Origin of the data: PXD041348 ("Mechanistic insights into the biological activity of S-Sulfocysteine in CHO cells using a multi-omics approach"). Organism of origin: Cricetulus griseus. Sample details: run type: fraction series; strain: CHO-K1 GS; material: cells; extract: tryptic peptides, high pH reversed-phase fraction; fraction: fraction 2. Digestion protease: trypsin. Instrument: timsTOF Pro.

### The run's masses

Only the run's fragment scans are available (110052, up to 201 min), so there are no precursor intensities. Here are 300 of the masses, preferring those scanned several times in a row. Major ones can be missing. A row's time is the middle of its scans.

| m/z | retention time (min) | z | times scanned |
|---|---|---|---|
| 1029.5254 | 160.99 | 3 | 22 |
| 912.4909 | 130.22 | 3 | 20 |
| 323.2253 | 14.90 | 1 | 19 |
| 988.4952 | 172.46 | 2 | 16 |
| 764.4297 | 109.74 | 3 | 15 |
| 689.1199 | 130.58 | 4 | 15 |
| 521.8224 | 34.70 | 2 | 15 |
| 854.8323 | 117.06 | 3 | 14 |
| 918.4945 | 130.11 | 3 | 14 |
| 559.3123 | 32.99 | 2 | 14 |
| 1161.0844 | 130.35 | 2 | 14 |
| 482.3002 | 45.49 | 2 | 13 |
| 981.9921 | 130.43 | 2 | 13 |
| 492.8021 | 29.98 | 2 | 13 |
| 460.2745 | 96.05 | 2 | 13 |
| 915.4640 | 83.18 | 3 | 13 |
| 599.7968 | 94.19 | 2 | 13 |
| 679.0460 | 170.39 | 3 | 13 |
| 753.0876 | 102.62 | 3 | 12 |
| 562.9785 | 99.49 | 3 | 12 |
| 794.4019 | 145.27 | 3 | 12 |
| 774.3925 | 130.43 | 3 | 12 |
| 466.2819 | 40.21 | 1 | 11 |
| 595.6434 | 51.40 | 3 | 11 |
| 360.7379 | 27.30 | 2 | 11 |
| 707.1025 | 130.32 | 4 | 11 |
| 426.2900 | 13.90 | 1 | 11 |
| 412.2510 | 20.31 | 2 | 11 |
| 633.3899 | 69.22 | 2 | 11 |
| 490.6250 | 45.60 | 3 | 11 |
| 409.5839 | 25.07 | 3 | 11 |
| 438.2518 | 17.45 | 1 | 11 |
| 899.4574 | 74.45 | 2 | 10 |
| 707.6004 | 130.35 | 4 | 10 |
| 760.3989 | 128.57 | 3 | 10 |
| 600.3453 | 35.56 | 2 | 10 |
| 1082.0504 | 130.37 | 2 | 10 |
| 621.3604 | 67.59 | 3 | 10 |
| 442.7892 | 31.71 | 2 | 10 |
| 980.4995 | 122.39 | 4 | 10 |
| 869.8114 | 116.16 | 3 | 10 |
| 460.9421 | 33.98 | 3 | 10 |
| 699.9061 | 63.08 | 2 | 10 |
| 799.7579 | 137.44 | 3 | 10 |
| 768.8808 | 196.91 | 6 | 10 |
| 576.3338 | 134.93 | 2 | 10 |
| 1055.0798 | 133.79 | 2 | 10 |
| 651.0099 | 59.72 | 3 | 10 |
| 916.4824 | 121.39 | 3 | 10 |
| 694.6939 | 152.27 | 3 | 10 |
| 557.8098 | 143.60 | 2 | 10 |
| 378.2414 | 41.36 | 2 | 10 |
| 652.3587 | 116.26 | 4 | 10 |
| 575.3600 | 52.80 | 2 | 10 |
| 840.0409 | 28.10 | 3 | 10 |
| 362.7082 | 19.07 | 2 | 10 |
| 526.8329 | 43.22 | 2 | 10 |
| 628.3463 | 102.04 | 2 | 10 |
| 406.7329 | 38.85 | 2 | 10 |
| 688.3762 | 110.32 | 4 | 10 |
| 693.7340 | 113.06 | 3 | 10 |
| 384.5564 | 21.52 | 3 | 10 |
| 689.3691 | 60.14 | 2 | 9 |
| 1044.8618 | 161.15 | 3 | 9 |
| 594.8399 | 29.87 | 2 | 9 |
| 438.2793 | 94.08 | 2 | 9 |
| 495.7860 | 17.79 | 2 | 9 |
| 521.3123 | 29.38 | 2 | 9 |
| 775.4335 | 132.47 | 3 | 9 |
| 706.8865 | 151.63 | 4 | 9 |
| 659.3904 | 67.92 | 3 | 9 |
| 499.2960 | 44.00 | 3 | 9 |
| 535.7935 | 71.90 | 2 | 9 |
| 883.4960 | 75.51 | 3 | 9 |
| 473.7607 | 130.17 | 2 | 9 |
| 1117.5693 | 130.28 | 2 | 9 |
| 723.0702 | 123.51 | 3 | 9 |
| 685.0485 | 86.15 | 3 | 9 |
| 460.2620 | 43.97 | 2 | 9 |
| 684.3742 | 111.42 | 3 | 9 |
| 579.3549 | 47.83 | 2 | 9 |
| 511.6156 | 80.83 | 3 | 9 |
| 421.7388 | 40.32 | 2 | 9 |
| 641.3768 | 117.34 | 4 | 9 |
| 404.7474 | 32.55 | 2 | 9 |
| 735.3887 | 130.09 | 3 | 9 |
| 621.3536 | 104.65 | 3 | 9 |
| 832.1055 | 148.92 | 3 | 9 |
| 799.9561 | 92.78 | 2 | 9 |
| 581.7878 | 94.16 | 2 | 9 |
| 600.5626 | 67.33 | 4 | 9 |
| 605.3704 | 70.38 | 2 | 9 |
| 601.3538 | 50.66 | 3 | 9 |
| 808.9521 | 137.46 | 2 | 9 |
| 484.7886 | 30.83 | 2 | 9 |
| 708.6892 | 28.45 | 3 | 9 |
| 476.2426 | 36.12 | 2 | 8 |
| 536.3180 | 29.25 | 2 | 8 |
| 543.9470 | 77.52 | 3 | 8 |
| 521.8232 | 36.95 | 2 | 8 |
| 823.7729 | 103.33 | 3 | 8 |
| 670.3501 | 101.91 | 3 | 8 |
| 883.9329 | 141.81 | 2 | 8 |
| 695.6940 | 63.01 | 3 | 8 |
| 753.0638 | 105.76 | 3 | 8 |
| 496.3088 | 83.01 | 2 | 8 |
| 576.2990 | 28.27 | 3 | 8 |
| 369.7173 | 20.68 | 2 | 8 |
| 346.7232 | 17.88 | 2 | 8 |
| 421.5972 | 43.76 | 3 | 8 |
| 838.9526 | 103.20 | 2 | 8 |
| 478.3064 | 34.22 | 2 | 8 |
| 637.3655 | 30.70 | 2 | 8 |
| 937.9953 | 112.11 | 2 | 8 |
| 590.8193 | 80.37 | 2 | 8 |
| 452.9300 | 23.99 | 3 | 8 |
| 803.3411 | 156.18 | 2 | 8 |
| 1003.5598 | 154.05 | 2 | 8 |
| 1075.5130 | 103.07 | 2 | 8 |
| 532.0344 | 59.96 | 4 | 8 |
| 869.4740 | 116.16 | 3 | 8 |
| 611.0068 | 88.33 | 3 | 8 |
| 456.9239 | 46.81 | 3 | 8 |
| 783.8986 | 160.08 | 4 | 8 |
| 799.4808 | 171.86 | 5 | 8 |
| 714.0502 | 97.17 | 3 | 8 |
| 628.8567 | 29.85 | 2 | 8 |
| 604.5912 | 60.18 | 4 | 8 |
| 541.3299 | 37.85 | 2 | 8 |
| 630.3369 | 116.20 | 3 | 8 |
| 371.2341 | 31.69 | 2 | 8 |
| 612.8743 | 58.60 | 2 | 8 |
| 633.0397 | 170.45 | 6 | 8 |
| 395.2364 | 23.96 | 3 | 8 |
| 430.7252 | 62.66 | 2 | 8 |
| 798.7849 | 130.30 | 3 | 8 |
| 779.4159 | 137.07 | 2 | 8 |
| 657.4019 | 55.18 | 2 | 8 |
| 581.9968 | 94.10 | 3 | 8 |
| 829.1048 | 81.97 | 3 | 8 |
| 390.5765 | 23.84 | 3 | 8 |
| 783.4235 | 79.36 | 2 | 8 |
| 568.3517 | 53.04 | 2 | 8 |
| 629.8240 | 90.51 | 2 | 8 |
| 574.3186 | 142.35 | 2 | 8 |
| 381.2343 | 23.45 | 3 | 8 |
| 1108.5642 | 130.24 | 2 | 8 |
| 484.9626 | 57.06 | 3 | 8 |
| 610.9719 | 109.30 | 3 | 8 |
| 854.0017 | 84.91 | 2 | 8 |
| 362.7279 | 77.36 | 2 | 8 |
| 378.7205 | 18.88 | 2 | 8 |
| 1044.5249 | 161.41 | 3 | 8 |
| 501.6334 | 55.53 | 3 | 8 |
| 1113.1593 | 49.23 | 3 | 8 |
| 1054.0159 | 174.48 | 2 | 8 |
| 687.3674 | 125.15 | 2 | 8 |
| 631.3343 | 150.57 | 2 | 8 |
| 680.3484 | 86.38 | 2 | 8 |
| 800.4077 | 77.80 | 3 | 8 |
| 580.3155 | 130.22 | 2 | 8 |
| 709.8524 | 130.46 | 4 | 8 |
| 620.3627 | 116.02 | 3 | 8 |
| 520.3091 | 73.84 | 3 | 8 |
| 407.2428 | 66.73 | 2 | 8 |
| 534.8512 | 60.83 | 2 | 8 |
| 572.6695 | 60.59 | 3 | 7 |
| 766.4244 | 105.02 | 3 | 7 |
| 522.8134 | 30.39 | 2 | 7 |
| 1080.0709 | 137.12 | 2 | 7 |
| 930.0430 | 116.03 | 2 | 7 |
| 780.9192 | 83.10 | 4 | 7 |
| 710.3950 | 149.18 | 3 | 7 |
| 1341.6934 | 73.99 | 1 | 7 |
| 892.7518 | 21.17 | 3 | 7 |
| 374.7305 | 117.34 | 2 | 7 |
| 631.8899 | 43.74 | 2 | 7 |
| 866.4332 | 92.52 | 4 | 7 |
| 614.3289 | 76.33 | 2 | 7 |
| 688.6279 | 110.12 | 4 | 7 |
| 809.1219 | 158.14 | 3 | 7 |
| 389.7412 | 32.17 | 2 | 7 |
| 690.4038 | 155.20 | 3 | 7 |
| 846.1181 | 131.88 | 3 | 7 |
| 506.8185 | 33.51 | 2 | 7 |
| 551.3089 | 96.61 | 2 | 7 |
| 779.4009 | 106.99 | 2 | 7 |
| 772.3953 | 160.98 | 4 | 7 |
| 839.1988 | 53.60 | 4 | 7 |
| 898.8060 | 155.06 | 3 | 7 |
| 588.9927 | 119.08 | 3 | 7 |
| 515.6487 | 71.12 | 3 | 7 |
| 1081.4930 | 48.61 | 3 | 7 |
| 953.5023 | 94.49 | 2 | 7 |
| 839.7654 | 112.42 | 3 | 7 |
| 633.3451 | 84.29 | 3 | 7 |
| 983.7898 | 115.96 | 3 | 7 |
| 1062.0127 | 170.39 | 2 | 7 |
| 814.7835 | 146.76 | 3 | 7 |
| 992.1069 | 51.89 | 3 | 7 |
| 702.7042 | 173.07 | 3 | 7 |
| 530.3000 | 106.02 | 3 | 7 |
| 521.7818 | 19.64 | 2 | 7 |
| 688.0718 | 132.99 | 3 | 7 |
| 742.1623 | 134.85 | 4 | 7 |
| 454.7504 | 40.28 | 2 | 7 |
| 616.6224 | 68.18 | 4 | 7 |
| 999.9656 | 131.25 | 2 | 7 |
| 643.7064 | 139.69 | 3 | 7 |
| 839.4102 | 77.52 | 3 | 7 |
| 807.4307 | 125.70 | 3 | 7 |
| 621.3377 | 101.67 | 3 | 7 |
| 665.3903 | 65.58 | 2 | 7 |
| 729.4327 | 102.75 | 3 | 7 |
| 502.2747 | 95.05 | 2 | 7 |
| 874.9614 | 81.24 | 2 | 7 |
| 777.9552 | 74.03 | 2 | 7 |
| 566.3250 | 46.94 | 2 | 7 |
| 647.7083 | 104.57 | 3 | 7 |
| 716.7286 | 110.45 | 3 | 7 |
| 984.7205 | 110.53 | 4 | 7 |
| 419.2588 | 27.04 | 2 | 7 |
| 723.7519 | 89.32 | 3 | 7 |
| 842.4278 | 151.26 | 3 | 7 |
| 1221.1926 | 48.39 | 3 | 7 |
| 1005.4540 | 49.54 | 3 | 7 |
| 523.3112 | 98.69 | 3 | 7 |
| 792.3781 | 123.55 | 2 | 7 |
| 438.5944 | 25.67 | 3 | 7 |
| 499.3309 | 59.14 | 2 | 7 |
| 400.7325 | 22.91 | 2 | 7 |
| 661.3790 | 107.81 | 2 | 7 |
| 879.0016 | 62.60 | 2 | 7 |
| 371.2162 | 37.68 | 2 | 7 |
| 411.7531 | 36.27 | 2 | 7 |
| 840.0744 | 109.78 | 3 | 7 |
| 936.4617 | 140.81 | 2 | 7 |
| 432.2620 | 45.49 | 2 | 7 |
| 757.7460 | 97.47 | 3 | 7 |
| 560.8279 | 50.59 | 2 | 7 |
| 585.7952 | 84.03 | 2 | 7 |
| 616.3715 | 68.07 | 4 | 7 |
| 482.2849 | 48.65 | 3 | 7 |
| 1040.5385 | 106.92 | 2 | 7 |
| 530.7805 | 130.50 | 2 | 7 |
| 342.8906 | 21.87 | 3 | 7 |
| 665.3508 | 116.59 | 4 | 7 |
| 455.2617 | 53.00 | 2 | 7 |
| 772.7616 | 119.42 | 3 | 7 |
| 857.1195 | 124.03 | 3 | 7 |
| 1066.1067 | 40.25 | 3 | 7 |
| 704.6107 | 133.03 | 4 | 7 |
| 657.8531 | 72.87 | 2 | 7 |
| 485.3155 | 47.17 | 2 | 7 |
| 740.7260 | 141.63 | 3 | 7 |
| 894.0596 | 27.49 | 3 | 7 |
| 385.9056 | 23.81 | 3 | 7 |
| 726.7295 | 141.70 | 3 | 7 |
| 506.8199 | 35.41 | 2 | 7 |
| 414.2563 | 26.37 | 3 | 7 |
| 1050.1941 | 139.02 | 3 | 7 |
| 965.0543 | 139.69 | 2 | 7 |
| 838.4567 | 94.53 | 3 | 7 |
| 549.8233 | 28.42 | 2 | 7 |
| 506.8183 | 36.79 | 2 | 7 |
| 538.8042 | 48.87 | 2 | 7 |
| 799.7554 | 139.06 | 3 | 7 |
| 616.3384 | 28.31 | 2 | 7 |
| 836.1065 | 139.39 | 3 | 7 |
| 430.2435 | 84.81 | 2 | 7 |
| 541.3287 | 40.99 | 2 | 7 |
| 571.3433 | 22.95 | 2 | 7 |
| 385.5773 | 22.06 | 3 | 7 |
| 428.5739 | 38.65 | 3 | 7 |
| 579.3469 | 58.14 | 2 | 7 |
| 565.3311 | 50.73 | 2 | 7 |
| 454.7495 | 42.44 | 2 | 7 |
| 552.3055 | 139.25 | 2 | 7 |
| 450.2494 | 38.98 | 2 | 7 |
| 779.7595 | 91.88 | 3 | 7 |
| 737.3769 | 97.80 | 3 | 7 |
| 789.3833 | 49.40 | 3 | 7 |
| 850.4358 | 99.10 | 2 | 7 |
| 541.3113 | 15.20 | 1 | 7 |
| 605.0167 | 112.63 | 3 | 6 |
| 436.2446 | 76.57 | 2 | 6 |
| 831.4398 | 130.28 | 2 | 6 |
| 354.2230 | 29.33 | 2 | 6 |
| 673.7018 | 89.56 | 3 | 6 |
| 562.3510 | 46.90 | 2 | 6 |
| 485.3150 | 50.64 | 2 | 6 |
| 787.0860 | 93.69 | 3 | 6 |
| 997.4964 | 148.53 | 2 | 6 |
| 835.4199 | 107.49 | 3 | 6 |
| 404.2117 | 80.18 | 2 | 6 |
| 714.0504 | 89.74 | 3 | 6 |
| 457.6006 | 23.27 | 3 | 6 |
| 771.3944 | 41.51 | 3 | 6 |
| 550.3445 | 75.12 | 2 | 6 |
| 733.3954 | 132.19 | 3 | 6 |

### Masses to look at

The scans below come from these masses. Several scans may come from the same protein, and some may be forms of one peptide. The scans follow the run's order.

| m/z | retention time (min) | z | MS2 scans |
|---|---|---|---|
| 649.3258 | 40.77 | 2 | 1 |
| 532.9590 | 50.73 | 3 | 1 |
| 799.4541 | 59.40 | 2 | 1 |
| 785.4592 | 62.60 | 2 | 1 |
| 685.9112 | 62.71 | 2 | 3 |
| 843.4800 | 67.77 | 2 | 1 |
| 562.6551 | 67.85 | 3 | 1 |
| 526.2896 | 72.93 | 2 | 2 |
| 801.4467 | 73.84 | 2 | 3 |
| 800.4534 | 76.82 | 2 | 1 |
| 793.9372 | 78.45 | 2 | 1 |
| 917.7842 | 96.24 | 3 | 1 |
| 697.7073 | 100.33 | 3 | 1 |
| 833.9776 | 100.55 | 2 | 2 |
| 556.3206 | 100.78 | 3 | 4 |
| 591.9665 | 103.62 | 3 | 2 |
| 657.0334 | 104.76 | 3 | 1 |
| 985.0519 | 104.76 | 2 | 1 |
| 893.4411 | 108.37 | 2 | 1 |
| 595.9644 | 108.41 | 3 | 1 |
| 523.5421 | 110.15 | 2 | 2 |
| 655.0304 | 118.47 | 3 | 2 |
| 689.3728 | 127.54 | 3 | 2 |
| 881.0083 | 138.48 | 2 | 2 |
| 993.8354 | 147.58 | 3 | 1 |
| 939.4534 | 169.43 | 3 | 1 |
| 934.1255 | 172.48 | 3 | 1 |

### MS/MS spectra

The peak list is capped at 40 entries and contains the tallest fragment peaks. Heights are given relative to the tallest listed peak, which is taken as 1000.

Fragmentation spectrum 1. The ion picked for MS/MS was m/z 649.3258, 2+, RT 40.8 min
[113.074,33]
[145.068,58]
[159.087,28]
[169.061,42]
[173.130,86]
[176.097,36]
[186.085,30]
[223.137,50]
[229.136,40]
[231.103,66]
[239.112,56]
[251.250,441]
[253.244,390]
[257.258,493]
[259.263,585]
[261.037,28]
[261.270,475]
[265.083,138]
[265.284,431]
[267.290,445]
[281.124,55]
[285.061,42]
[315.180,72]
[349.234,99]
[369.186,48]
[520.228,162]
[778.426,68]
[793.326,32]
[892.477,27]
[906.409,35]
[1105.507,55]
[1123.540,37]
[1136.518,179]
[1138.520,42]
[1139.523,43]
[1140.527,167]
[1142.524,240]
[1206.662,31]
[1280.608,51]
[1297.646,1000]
Call: (+304.21)-SIGTDNAC(+57.02)R
Certainty: 90%
Matched peaks: 520.228 is y4, 778.426 is b5, 793.326 is y7, 892.477 is b6, 906.409 is y8, 1123.540 is b8, 1297.646 is parent

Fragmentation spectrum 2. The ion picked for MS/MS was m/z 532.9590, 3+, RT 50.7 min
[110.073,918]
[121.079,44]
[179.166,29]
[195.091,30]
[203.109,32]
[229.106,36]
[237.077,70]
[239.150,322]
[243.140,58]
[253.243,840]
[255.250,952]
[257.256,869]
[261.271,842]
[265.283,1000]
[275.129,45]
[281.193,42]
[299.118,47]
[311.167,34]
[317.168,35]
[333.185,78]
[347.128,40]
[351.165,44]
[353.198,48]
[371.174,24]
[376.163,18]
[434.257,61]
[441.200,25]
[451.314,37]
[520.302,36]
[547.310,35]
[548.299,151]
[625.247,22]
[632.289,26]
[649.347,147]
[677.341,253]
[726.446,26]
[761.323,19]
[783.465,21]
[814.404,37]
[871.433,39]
Call: (+304.21)-ENEHGFQK(+304.21)
Certainty: 99%
Matched peaks: 110.073 is H immonium, 434.257 is b1, 451.314 is y1, 520.302 is a2, 548.299 is b2, 649.347 is a3, 677.341 is b3, 726.446 is y3, 783.465 is y4, 814.404 is b4, 871.433 is b5

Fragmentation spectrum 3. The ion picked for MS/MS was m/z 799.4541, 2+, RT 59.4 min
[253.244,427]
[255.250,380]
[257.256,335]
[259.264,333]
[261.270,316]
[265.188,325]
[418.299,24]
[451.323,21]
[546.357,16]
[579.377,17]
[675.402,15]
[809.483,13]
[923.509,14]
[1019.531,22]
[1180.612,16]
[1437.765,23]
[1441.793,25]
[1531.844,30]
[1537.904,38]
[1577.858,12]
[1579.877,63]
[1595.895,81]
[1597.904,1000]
Call: (+304.21)-IQENTEQK(+304.21)
Certainty: 90%
Matched peaks: 418.299 is b1, 451.323 is y1, 546.357 is b2, 579.377 is y2, 675.402 is b3, 923.509 is y5, 1019.531 is b6, 1180.612 is y7, 1597.904 is parent

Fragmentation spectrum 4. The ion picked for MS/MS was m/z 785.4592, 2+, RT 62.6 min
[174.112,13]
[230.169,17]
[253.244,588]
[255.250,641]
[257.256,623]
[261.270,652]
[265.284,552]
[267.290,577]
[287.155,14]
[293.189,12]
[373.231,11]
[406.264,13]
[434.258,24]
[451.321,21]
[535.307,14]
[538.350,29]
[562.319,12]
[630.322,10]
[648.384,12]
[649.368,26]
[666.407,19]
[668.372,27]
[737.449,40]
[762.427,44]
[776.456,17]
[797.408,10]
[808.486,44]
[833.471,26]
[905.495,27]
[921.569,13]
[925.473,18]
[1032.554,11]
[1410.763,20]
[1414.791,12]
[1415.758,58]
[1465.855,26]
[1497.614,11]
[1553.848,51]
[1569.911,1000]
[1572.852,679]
Call: (+304.21)-EQSLAAQSK(+304.21)
Certainty: 90%
Matched peaks: 406.264 is a1, 434.258 is b1, 451.321 is y1, 538.350 is y2, 562.319 is b2, 666.407 is y3, 737.449 is y4, 762.427 is b4, 776.456 is parent-H2O²⁺, 808.486 is y5, 833.471 is b5, 921.569 is y6, 1569.911 is parent

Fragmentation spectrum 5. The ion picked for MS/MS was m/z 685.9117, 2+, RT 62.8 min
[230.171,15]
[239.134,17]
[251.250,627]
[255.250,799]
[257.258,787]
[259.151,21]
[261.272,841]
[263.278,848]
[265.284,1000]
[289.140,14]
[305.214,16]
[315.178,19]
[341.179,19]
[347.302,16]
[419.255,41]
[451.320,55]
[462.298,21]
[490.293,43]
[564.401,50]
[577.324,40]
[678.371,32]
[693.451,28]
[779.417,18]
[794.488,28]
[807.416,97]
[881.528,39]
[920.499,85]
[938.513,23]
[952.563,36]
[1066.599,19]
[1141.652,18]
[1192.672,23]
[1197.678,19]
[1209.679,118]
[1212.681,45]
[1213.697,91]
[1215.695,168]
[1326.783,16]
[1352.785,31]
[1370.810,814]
Call: (+304.21)-NASTELK(+304.21)
Certainty: 90%
Matched peaks: 305.214 is whole tag, 419.255 is b1, 451.320 is y1, 462.298 is a2, 490.293 is b2, 564.401 is y2, 577.324 is b3, 678.371 is b4, 693.451 is y3, 779.417 is a5, 794.488 is y4, 807.416 is b5, 881.528 is y5, 920.499 is b6, 952.563 is y6, 1370.810 is parent

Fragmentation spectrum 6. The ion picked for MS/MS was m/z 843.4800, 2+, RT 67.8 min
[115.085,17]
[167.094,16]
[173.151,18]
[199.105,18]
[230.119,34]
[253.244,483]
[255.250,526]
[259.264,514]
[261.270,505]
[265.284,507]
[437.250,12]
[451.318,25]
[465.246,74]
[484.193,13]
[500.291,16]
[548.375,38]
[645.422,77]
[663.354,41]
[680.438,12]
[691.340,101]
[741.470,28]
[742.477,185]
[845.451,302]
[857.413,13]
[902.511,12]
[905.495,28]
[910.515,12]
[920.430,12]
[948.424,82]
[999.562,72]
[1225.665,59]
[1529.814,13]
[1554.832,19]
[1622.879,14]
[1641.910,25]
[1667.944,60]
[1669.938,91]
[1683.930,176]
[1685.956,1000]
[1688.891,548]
Call: (+304.21)-TQELETTQK(+304.21)
Certainty: 90%
Matched peaks: 451.318 is y1, 663.354 is b3, 680.438 is y3, 905.495 is b5, 910.515 is y5, 1685.956 is parent

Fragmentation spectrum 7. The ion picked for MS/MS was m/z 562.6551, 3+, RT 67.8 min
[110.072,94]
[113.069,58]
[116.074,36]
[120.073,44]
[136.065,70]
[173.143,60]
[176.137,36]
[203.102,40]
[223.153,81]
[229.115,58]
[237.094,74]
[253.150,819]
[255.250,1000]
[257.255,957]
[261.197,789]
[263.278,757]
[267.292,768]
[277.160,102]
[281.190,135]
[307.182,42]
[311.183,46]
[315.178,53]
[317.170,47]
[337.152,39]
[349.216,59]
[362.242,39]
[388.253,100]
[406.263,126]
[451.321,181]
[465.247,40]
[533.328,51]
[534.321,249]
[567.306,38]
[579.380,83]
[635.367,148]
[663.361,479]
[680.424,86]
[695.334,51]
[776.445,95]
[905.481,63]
Same neutral mass as scan 6, at another charge and at about the same time. Recurring here: scan 6's b3, b5, y1 and y3.
Call: (+304.21)-TQELETTQK(+304.21)
Certainty: 99%
Matched peaks: 406.263 is b1, 451.321 is y1, 534.321 is b2, 579.380 is y2, 635.367 is a3, 663.361 is b3, 680.424 is y3, 776.445 is b4, 905.481 is b5

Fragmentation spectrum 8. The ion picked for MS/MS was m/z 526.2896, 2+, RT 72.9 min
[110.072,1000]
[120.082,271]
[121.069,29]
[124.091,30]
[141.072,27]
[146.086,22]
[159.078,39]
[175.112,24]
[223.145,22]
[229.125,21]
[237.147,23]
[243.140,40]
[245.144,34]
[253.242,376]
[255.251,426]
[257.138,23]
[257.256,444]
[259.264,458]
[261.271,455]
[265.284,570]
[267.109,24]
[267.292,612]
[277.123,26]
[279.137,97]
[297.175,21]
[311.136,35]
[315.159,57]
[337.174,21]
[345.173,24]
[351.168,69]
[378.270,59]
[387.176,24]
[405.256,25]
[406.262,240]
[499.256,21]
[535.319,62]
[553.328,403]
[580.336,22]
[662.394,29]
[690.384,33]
Call: unknown

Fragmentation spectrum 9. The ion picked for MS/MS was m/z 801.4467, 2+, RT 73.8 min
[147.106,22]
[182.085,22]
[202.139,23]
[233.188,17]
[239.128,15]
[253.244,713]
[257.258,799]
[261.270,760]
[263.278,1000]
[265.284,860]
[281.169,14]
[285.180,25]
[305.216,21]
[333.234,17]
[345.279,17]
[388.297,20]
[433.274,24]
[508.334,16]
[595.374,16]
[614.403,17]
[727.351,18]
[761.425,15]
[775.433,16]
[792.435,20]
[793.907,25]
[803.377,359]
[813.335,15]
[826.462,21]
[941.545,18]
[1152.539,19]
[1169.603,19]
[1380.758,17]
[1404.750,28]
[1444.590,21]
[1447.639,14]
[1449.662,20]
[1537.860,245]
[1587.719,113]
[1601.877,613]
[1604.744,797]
Call: unassigned

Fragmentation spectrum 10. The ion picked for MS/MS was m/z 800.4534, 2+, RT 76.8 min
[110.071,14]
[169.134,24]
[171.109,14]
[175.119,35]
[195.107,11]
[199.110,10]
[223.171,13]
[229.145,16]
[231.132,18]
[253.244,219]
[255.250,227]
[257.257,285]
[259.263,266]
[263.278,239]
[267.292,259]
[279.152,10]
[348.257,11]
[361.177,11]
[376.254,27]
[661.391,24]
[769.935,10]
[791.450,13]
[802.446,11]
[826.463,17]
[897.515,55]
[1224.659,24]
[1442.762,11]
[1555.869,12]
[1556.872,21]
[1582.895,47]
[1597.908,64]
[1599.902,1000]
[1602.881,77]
Call: (+304.21)-APTEPPVTSVAAR
Certainty: 90%
Matched peaks: 175.119 is y1, 348.257 is a1, 376.254 is b1, 791.450 is parent-H2O²⁺, 897.515 is b6, 1224.659 is y12, 1599.902 is parent

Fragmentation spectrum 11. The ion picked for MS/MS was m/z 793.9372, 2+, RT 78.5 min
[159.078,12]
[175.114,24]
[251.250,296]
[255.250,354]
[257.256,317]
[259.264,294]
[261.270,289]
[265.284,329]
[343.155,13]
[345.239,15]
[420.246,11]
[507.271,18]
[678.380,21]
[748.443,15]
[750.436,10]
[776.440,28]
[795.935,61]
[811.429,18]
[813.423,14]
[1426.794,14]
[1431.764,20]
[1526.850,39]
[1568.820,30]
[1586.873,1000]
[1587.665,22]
Call: (+304.21)-DSIGVC(+57.02)AEK(+304.21)
Certainty: 90%
Matched peaks: 420.246 is b1, 507.271 is b2, 776.440 is b5, 811.429 is y4, 1586.873 is parent

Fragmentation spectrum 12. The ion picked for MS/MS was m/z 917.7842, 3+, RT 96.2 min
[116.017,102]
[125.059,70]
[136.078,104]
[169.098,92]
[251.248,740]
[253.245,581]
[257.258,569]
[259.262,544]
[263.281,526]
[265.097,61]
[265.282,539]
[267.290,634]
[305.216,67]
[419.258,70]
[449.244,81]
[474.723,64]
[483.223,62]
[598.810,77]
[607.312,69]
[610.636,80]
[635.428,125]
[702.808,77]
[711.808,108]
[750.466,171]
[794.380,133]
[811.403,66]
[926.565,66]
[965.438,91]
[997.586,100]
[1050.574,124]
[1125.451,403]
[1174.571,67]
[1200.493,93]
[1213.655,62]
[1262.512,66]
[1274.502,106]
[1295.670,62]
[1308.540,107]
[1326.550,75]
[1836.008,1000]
Call: (+304.21)-NC(+57.02)TNGNC(+57.02)GGSLVYGNEDALK(+304.21)
Certainty: 90%
Matched peaks: 136.078 is Y immonium, 305.216 is whole tag, 419.258 is b1, 598.810 is y8-NH3²⁺, 750.466 is y4, 794.380 is b4, 965.438 is b6, 1050.574 is y7, 1213.655 is y8, 1295.670 is y9-NH3, 1308.540 is b10-H2O, 1326.550 is b10

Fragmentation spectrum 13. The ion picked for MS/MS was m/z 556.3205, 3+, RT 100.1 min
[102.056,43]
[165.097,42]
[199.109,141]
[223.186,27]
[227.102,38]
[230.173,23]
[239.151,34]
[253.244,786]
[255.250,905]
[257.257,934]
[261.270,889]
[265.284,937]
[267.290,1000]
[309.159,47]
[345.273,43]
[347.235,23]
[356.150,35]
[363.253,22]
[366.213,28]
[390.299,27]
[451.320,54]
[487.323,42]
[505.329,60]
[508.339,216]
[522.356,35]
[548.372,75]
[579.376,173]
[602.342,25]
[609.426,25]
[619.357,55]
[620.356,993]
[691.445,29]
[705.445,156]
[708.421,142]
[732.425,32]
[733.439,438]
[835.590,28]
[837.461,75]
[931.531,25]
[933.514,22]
Call: (+304.21)-LSDLPEEAGK(+304.21)
Certainty: 99%
Matched peaks: 102.056 is E immonium, 390.299 is a1, 451.320 is y1, 487.323 is b2-H2O, 505.329 is b2, 508.339 is y2, 579.376 is y3, 602.342 is b3-H2O, 620.356 is b3, 705.445 is a4, 708.421 is y4, 733.439 is b4, 837.461 is y5

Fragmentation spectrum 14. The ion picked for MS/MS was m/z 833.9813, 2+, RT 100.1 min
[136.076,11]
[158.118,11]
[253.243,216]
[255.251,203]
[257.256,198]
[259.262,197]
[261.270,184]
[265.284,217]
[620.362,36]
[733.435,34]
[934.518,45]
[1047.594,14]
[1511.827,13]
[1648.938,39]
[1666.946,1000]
Call: (+304.21)-LSDLPEEAGK(+304.21)
Certainty: 60%
Matched peaks: 620.362 is b3, 733.435 is b4, 934.518 is y6, 1047.594 is y7, 1666.946 is parent

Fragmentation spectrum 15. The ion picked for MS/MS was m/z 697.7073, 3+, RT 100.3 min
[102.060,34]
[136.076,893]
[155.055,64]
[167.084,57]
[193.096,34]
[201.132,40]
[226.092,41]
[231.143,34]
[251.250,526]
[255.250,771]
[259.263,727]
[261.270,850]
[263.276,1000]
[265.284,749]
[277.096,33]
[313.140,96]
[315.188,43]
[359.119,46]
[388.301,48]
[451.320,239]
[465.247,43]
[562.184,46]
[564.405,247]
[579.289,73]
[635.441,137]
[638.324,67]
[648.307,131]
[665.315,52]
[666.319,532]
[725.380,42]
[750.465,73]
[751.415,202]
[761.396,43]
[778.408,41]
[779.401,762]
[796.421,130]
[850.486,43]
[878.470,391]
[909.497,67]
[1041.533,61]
Call: (+304.21)-C(+57.02)GGSLVYGNEDALK(+304.21)
Certainty: 99%
Matched peaks: 136.076 is Y immonium, 359.119 is internal NED, 451.320 is y1, 465.247 is b1, 564.405 is y2, 579.289 is b3, 635.441 is y3, 638.324 is a4, 648.307 is b4-H2O, 666.319 is b4, 750.465 is y4, 761.396 is b5-H2O, 779.401 is b5, 878.470 is b6, 1041.533 is b7

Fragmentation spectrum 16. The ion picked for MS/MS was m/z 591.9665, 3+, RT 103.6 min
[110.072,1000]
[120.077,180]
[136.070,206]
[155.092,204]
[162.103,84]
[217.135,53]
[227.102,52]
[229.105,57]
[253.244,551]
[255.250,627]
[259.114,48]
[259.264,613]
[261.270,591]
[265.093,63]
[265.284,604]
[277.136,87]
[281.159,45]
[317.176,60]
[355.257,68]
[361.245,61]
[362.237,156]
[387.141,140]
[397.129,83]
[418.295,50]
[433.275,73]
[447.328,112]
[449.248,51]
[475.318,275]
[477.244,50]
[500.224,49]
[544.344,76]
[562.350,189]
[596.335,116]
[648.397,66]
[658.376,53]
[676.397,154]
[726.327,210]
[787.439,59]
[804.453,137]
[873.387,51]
Call: (+304.21)-GISNQPFPELHC(+57.02)A
Certainty: 99%
Matched peaks: 110.072 is H immonium, 362.237 is b1, 387.141 is y3, 447.328 is a2, 475.318 is b2, 477.244 is internal PELH, 500.224 is y4, 544.344 is b3-H2O, 562.350 is b3, 648.397 is a4, 658.376 is b4-H2O, 676.397 is b4, 726.327 is y6, 787.439 is b5-NH3, 804.453 is b5, 873.387 is y7

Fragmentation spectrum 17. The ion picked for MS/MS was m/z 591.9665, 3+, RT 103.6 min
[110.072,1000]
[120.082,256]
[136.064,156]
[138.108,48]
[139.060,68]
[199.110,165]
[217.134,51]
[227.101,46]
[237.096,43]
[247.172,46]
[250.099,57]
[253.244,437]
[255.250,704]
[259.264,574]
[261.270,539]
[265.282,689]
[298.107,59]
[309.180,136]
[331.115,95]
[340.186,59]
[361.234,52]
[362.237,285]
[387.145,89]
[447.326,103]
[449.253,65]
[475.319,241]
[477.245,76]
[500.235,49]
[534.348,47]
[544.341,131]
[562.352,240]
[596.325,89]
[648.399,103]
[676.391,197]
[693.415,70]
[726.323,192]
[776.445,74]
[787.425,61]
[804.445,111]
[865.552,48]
Same precursor as scan 16 and at about the same time. Recurring here: that scan's b1, b2, b3, b4, b5, y3, y4 and y6.
Call: (+304.21)-GISNQPFPELHC(+57.02)A
Certainty: 99%
Matched peaks: 110.072 is H immonium, 120.082 is F immonium, 340.186 is internal PEL, 362.237 is b1, 387.145 is y3, 447.326 is a2, 475.319 is b2, 477.245 is internal PELH, 500.235 is y4, 534.348 is a3, 544.341 is b3-H2O, 562.352 is b3, 648.399 is a4, 676.391 is b4, 726.323 is y6, 787.425 is b5-NH3, 804.445 is b5

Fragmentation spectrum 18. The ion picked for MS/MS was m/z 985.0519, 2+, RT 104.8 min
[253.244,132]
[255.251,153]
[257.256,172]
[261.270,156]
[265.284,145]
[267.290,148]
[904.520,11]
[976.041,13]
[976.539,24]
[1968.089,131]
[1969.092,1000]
Call: (+304.21)-NQMLIEEEVQK(+304.21)
Certainty: 60%
Matched peaks: 904.520 is b5, 976.041 is parent-H2O²⁺, 976.539 is parent-NH3²⁺, 1969.092 is parent

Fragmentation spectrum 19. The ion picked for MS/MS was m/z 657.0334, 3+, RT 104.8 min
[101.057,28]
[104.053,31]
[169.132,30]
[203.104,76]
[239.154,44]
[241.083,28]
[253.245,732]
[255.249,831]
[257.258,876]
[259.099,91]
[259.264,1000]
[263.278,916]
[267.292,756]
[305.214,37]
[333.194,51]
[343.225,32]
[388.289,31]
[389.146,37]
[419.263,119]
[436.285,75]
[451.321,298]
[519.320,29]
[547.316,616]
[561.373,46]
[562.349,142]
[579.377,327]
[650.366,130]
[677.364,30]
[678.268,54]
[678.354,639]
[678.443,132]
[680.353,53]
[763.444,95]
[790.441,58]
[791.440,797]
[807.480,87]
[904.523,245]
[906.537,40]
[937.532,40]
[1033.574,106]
Call: (+304.21)-NQMLIEEEVQK(+304.21)
Certainty: 99%
Matched peaks: 104.053 is M immonium, 305.214 is whole tag, 419.263 is b1, 451.321 is y1, 519.320 is a2, 547.316 is b2, 562.349 is y2-NH3, 579.377 is y2, 650.366 is a3, 678.354 is b3, 678.443 is y3, 763.444 is a4, 791.440 is b4, 807.480 is y4, 904.523 is b5, 1033.574 is b6

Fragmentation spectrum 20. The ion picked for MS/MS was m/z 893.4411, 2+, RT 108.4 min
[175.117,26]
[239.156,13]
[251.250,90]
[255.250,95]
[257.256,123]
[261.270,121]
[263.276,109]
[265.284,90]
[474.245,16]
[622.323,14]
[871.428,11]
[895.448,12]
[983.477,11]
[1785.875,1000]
Call: (+304.21)-AMDFVDVTENNAR
Certainty: 90%
Matched peaks: 175.117 is y1, 474.245 is y4, 622.323 is b3, 983.477 is b6, 1785.875 is parent

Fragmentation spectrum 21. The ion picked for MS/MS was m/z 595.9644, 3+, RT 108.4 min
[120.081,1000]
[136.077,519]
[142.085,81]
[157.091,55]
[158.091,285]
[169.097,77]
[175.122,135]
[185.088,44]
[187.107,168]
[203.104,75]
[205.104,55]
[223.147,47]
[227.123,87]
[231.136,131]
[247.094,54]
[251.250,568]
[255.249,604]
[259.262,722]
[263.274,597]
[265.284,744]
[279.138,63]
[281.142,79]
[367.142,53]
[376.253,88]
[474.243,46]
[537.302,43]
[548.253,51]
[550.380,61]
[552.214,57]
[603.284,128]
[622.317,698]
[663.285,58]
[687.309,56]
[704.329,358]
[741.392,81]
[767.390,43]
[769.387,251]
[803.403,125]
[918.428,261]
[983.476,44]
The same neutral mass as scan 20, at another charge and at about the same time. The peaks in common include that scan's b3, b6, y1 and y4.
Call: (+304.21)-AMDFVDVTENNAR
Certainty: 99%
Matched peaks: 120.081 is F immonium, 158.091 is y1-NH3, 175.122 is y1, 376.253 is b1, 474.243 is y4, 603.284 is y5, 622.317 is b3, 687.309 is y6-NH3, 704.329 is y6, 741.392 is a4, 769.387 is b4, 803.403 is y7, 918.428 is y8, 983.476 is b6

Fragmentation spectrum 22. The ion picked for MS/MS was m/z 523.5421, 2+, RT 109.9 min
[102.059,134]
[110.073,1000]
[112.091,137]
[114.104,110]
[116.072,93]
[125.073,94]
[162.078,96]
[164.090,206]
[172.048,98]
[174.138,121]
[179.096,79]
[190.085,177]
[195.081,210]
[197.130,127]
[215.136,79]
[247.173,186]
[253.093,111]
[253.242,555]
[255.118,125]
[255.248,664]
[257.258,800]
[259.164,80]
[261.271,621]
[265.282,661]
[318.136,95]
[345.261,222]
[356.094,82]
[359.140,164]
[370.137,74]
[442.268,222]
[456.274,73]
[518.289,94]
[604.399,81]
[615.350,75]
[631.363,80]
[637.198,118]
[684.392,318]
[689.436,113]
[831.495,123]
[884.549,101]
Call: no peptide assigned

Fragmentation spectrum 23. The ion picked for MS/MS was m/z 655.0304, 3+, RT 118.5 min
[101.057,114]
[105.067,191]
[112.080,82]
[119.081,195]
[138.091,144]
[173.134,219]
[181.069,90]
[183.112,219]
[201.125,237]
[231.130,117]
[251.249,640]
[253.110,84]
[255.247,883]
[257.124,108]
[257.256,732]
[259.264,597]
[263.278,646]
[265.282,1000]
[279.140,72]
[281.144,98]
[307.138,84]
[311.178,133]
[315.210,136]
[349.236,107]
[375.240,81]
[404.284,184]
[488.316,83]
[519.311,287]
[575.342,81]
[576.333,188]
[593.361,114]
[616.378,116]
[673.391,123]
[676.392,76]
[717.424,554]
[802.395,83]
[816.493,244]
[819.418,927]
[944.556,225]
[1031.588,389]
Call: (+304.21)-VDGQDISQVTQISLR
Certainty: 99%
Matched peaks: 375.240 is y3, 404.284 is b1, 488.316 is y4, 519.311 is b2, 576.333 is b3, 616.378 is y5, 717.424 is y6, 802.395 is b5-NH3, 816.493 is y7, 819.418 is b5, 944.556 is y8, 1031.588 is y9

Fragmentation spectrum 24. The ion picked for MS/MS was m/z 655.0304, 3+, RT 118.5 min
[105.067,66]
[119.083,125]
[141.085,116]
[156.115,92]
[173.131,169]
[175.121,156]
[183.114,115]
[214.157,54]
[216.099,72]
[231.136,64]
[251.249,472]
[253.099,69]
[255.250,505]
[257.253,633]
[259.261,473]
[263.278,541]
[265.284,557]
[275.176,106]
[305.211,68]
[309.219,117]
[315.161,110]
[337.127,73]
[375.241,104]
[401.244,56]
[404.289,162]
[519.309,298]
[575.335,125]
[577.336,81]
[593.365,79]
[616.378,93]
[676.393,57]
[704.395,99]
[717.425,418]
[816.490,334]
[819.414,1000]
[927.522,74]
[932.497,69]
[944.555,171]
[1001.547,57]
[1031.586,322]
Same precursor as scan 23 and at about the same time. The peaks in common include that scan's b2, b5, y3, y5, y6, y7, y8 and y9.
Call: (+304.21)-VDGQDISQVTQISLR
Certainty: 99%
Matched peaks: 175.121 is y1, 375.241 is y3, 404.289 is b1, 519.309 is b2, 616.378 is y5, 676.393 is a4, 704.395 is b4, 717.425 is y6, 816.490 is y7, 819.414 is b5, 927.522 is y8-NH3, 932.497 is b6, 944.555 is y8, 1031.586 is y9

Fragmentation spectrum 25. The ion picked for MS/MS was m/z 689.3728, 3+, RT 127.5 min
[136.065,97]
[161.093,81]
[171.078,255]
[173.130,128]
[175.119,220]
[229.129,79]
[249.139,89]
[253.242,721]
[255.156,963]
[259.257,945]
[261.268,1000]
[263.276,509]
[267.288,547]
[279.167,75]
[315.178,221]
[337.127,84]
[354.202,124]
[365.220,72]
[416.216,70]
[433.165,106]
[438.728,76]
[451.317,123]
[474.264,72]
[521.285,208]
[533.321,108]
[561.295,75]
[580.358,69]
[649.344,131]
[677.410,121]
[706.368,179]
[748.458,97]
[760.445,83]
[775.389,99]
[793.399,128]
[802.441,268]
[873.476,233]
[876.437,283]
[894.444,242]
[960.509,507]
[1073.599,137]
Call: (+304.21)-TDQGSTVLSAIQSEVAR
Certainty: 99%
Matched peaks: 175.119 is y1, 229.129 is y2-NH3, 474.264 is y4, 521.285 is b2, 561.295 is y5, 649.344 is b3, 706.368 is b4, 775.389 is b5-H2O, 793.399 is b5, 802.441 is y7, 873.476 is y8, 876.437 is b6-H2O, 894.444 is b6, 960.509 is y9, 1073.599 is y10

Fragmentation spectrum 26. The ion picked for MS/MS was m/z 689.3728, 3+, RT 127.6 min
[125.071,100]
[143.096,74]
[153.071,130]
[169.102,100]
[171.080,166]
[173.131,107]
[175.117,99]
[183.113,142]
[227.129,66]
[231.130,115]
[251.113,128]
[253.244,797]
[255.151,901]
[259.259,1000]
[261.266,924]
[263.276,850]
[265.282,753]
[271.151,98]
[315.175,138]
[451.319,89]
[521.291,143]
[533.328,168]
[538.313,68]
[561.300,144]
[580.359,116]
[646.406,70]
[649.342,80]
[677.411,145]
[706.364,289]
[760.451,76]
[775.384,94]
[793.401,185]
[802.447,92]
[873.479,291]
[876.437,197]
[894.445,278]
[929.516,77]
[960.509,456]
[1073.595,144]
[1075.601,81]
The same precursor as scan 25 and at about the same time. The peaks in common include scan 25's b5, b6, y1, y5, y7, y8, y9 and y10.
Call: (+304.21)-TDQGSTVLSAIQSEVAR
Certainty: 99%
Matched peaks: 175.117 is y1, 521.291 is b2, 561.300 is y5, 649.342 is b3, 706.364 is b4, 775.384 is b5-H2O, 793.401 is b5, 802.447 is y7, 873.479 is y8, 876.437 is b6-H2O, 894.445 is b6, 960.509 is y9, 1073.595 is y10

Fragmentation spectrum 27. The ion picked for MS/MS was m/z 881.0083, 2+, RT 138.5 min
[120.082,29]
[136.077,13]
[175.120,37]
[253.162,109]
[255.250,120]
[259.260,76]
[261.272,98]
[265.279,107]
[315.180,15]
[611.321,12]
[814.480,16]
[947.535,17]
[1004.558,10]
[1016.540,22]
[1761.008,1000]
Call: (+304.21)-LIVDSDGLVQELR
Certainty: 90%
Matched peaks: 175.120 is y1, 814.480 is y7, 947.535 is b6, 1004.558 is b7, 1016.540 is y9, 1761.008 is parent

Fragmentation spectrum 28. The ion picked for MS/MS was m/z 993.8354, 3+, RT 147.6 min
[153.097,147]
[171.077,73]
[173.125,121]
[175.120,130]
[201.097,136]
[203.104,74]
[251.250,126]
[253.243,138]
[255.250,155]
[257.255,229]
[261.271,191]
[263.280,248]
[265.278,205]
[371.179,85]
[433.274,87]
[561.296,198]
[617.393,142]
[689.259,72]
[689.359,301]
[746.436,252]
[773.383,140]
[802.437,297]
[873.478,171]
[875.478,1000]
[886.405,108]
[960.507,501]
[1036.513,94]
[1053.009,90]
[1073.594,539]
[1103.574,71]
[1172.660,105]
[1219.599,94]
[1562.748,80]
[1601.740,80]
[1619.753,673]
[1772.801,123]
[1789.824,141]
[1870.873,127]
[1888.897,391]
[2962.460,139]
Relative to scan 25, the neutral mass is about 913.39 Da heavier. Recurring here: that scan's y1, y5, y7, y8, y9 and y10. Moved by the same mass: scan 25's b3 to 1562.748 (b11 here), b4 to 1619.753 (b12 here).
Call: (+304.21)-QLAEEPMDTDQGSTVLSAIQSEVAR
Certainty: 99%
Matched peaks: 175.120 is y1, 433.274 is b1, 561.296 is y5, 617.393 is b3, 689.359 is y6, 746.436 is b4, 802.437 is y7, 873.478 is y8, 875.478 is b5, 960.507 is y9, 1053.009 is y20²⁺, 1073.594 is y10, 1103.574 is b7, 1172.660 is y11, 1562.748 is b11, 1601.740 is b12-H2O, 1619.753 is b12, 1789.824 is b14-H2O, 1888.897 is b15-H2O

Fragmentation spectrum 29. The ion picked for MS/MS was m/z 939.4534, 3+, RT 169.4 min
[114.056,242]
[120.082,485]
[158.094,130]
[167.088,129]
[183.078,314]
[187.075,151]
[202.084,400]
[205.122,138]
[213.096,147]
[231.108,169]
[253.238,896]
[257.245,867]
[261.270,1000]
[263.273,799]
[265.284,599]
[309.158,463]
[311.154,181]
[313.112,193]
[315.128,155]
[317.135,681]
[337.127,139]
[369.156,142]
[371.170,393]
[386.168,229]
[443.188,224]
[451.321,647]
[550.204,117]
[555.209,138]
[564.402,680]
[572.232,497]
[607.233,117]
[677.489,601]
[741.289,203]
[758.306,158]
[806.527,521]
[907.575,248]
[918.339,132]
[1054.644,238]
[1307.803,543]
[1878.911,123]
Call: (+42.01)-ASNAGEWC(+57.02)LM(+15.99)ESDPGVFTELIK(+304.21)
Certainty: 99%
Matched peaks: 114.056 is b1, 120.082 is F immonium, 183.078 is b2-H2O, 202.084 is internal SN, 315.128 is b3, 386.168 is b4, 443.188 is b5, 451.321 is y1, 555.209 is b6-NH3, 564.402 is y2, 572.232 is b6, 607.233 is internal WC(+57.02)LM(+15.99), 677.489 is y3, 741.289 is b7-NH3, 758.306 is b7, 806.527 is y4, 907.575 is y5, 918.339 is b8, 1054.644 is y6, 1307.803 is y9

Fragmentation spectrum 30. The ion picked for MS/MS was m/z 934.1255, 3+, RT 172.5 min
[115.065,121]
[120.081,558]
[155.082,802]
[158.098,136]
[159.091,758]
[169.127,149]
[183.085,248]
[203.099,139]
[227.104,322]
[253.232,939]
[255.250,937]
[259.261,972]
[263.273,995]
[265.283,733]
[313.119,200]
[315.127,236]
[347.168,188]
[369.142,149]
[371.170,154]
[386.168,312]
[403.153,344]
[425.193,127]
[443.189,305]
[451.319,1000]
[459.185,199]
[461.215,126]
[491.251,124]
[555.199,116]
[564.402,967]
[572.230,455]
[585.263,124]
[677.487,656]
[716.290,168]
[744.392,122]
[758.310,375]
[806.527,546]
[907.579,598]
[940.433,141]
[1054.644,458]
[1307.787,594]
Against scan 29, this peptide measures about 15.98 Da lighter. Recurring here: scan 29's b7, y1, y2, y3, y4, y5, y6 and y9.
Call: (+42.01)-ASNAGEWC(+57.02)LMESDPGVFTELIK(+304.21)
Certainty: 99%
Matched peaks: 120.081 is F immonium, 155.082 is internal PG, 159.091 is W immonium, 315.127 is b3, 369.142 is b4-NH3, 386.168 is b4, 443.189 is b5, 451.319 is y1, 491.251 is internal FTEL, 555.199 is b6-NH3, 564.402 is y2, 572.230 is b6, 677.487 is y3, 758.310 is b7, 806.527 is y4, 907.579 is y5, 1054.644 is y6, 1307.787 is y9

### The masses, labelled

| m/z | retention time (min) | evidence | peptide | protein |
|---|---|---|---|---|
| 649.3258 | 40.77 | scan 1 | (+304.21)-SIGTDNAC(+57.02)R | Ipo11 |
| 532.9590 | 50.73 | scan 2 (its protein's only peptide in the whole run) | (+304.21)-ENEHGFQK(+304.21) | Rpp40 (rests on one peptide) |
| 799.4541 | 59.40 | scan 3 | (+304.21)-IQENTEQK(+304.21) | Kinesin-like protein KIF11 (A0A9J7HDL4) |
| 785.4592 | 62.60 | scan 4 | (+304.21)-EQSLAAQSK(+304.21) | Kinesin-like protein KIF11 (A0A9J7HDL4) |
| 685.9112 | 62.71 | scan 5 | (+304.21)-NASTELK(+304.21) | Psmd5 |
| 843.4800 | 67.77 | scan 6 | (+304.21)-TQELETTQK(+304.21) | Kinesin-like protein KIF11 (A0A9J7HDL4) |
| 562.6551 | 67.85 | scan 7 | (+304.21)-TQELETTQK(+304.21) | Kinesin-like protein KIF11 (A0A9J7HDL4) |
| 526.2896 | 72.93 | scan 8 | not assigned | - |
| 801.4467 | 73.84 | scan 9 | not assigned | - |
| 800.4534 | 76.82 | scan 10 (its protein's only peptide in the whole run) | (+304.21)-APTEPPVTSVAAR | Zinc finger protein (A0A061II37) (rests on one peptide) |
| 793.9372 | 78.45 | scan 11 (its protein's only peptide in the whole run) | (+304.21)-DSIGVC(+57.02)AEK(+304.21) | Crlf3 (rests on one peptide) |
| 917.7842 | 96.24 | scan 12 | (+304.21)-NC(+57.02)TNGNC(+57.02)GGSLVYGNEDALK(+304.21) | Emp1 |
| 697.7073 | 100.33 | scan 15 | (+304.21)-C(+57.02)GGSLVYGNEDALK(+304.21) | Emp1 |
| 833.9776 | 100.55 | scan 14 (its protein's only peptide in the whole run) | (+304.21)-LSDLPEEAGK(+304.21) (uncertain) | Cmc2, if the peptide is right (rests on one peptide) |
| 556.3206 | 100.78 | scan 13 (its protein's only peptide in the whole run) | (+304.21)-LSDLPEEAGK(+304.21) | Cmc2 (rests on one peptide) |
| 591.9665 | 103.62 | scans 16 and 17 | (+304.21)-GISNQPFPELHC(+57.02)A | Psmd5 |
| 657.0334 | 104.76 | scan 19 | (+304.21)-NQMLIEEEVQK(+304.21) | Uchl5 |
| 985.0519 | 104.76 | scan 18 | (+304.21)-NQMLIEEEVQK(+304.21) (uncertain) | Uchl5, if the peptide is right |
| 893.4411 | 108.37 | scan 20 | (+304.21)-AMDFVDVTENNAR | Parkinson disease 7 domain-containing protein 1 (A0A061IEP5) |
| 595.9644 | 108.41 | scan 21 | (+304.21)-AMDFVDVTENNAR | Parkinson disease 7 domain-containing protein 1 (A0A061IEP5) |
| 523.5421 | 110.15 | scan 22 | not assigned | - |
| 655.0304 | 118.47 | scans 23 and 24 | (+304.21)-VDGQDISQVTQISLR | Abcb6 |
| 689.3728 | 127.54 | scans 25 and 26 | (+304.21)-TDQGSTVLSAIQSEVAR | Uchl5 |
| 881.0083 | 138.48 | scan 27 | (+304.21)-LIVDSDGLVQELR | Kinesin-like protein KIF11 (A0A9J7HDL4) |
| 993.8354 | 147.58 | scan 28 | (+304.21)-QLAEEPMDTDQGSTVLSAIQSEVAR | Uchl5 |
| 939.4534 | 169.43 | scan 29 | (+42.01)-ASNAGEWC(+57.02)LM(+15.99)ESDPGVFTELIK(+304.21) | Uchl5 |
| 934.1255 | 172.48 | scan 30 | (+42.01)-ASNAGEWC(+57.02)LMESDPGVFTELIK(+304.21) | Uchl5 |

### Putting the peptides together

- Scans 3, 4, 6, 7 and 27: 4 peptides of Kinesin-like protein KIF11 (LOC113839111, A0A9J7HDL4). These scans cover residues 458-466, 610-618, 750-757 and 772-784 of its 1051 residues.
- Scans 5, 16 and 17: 2 peptides of 26S proteasome non-ATPase regulatory subunit 5 (Psmd5, A0A8C2LA61). These scans cover residues 352-358 and 401-413 of its 504 residues.
- Scans 12 and 15: 2 peptides of Epithelial membrane protein 1 (Emp1, G3HLA5). These scans cover residues 43-62 of its 160 residues.
- Scans 19, 25, 26, 28, 29 and 30: 4 peptides of Ubiquitin carboxyl-terminal hydrolase (Uchl5, A0A9J7JQX5). These scans cover residues 2-23 and 241-276 of its 328 residues. Scan 18 may belong here too.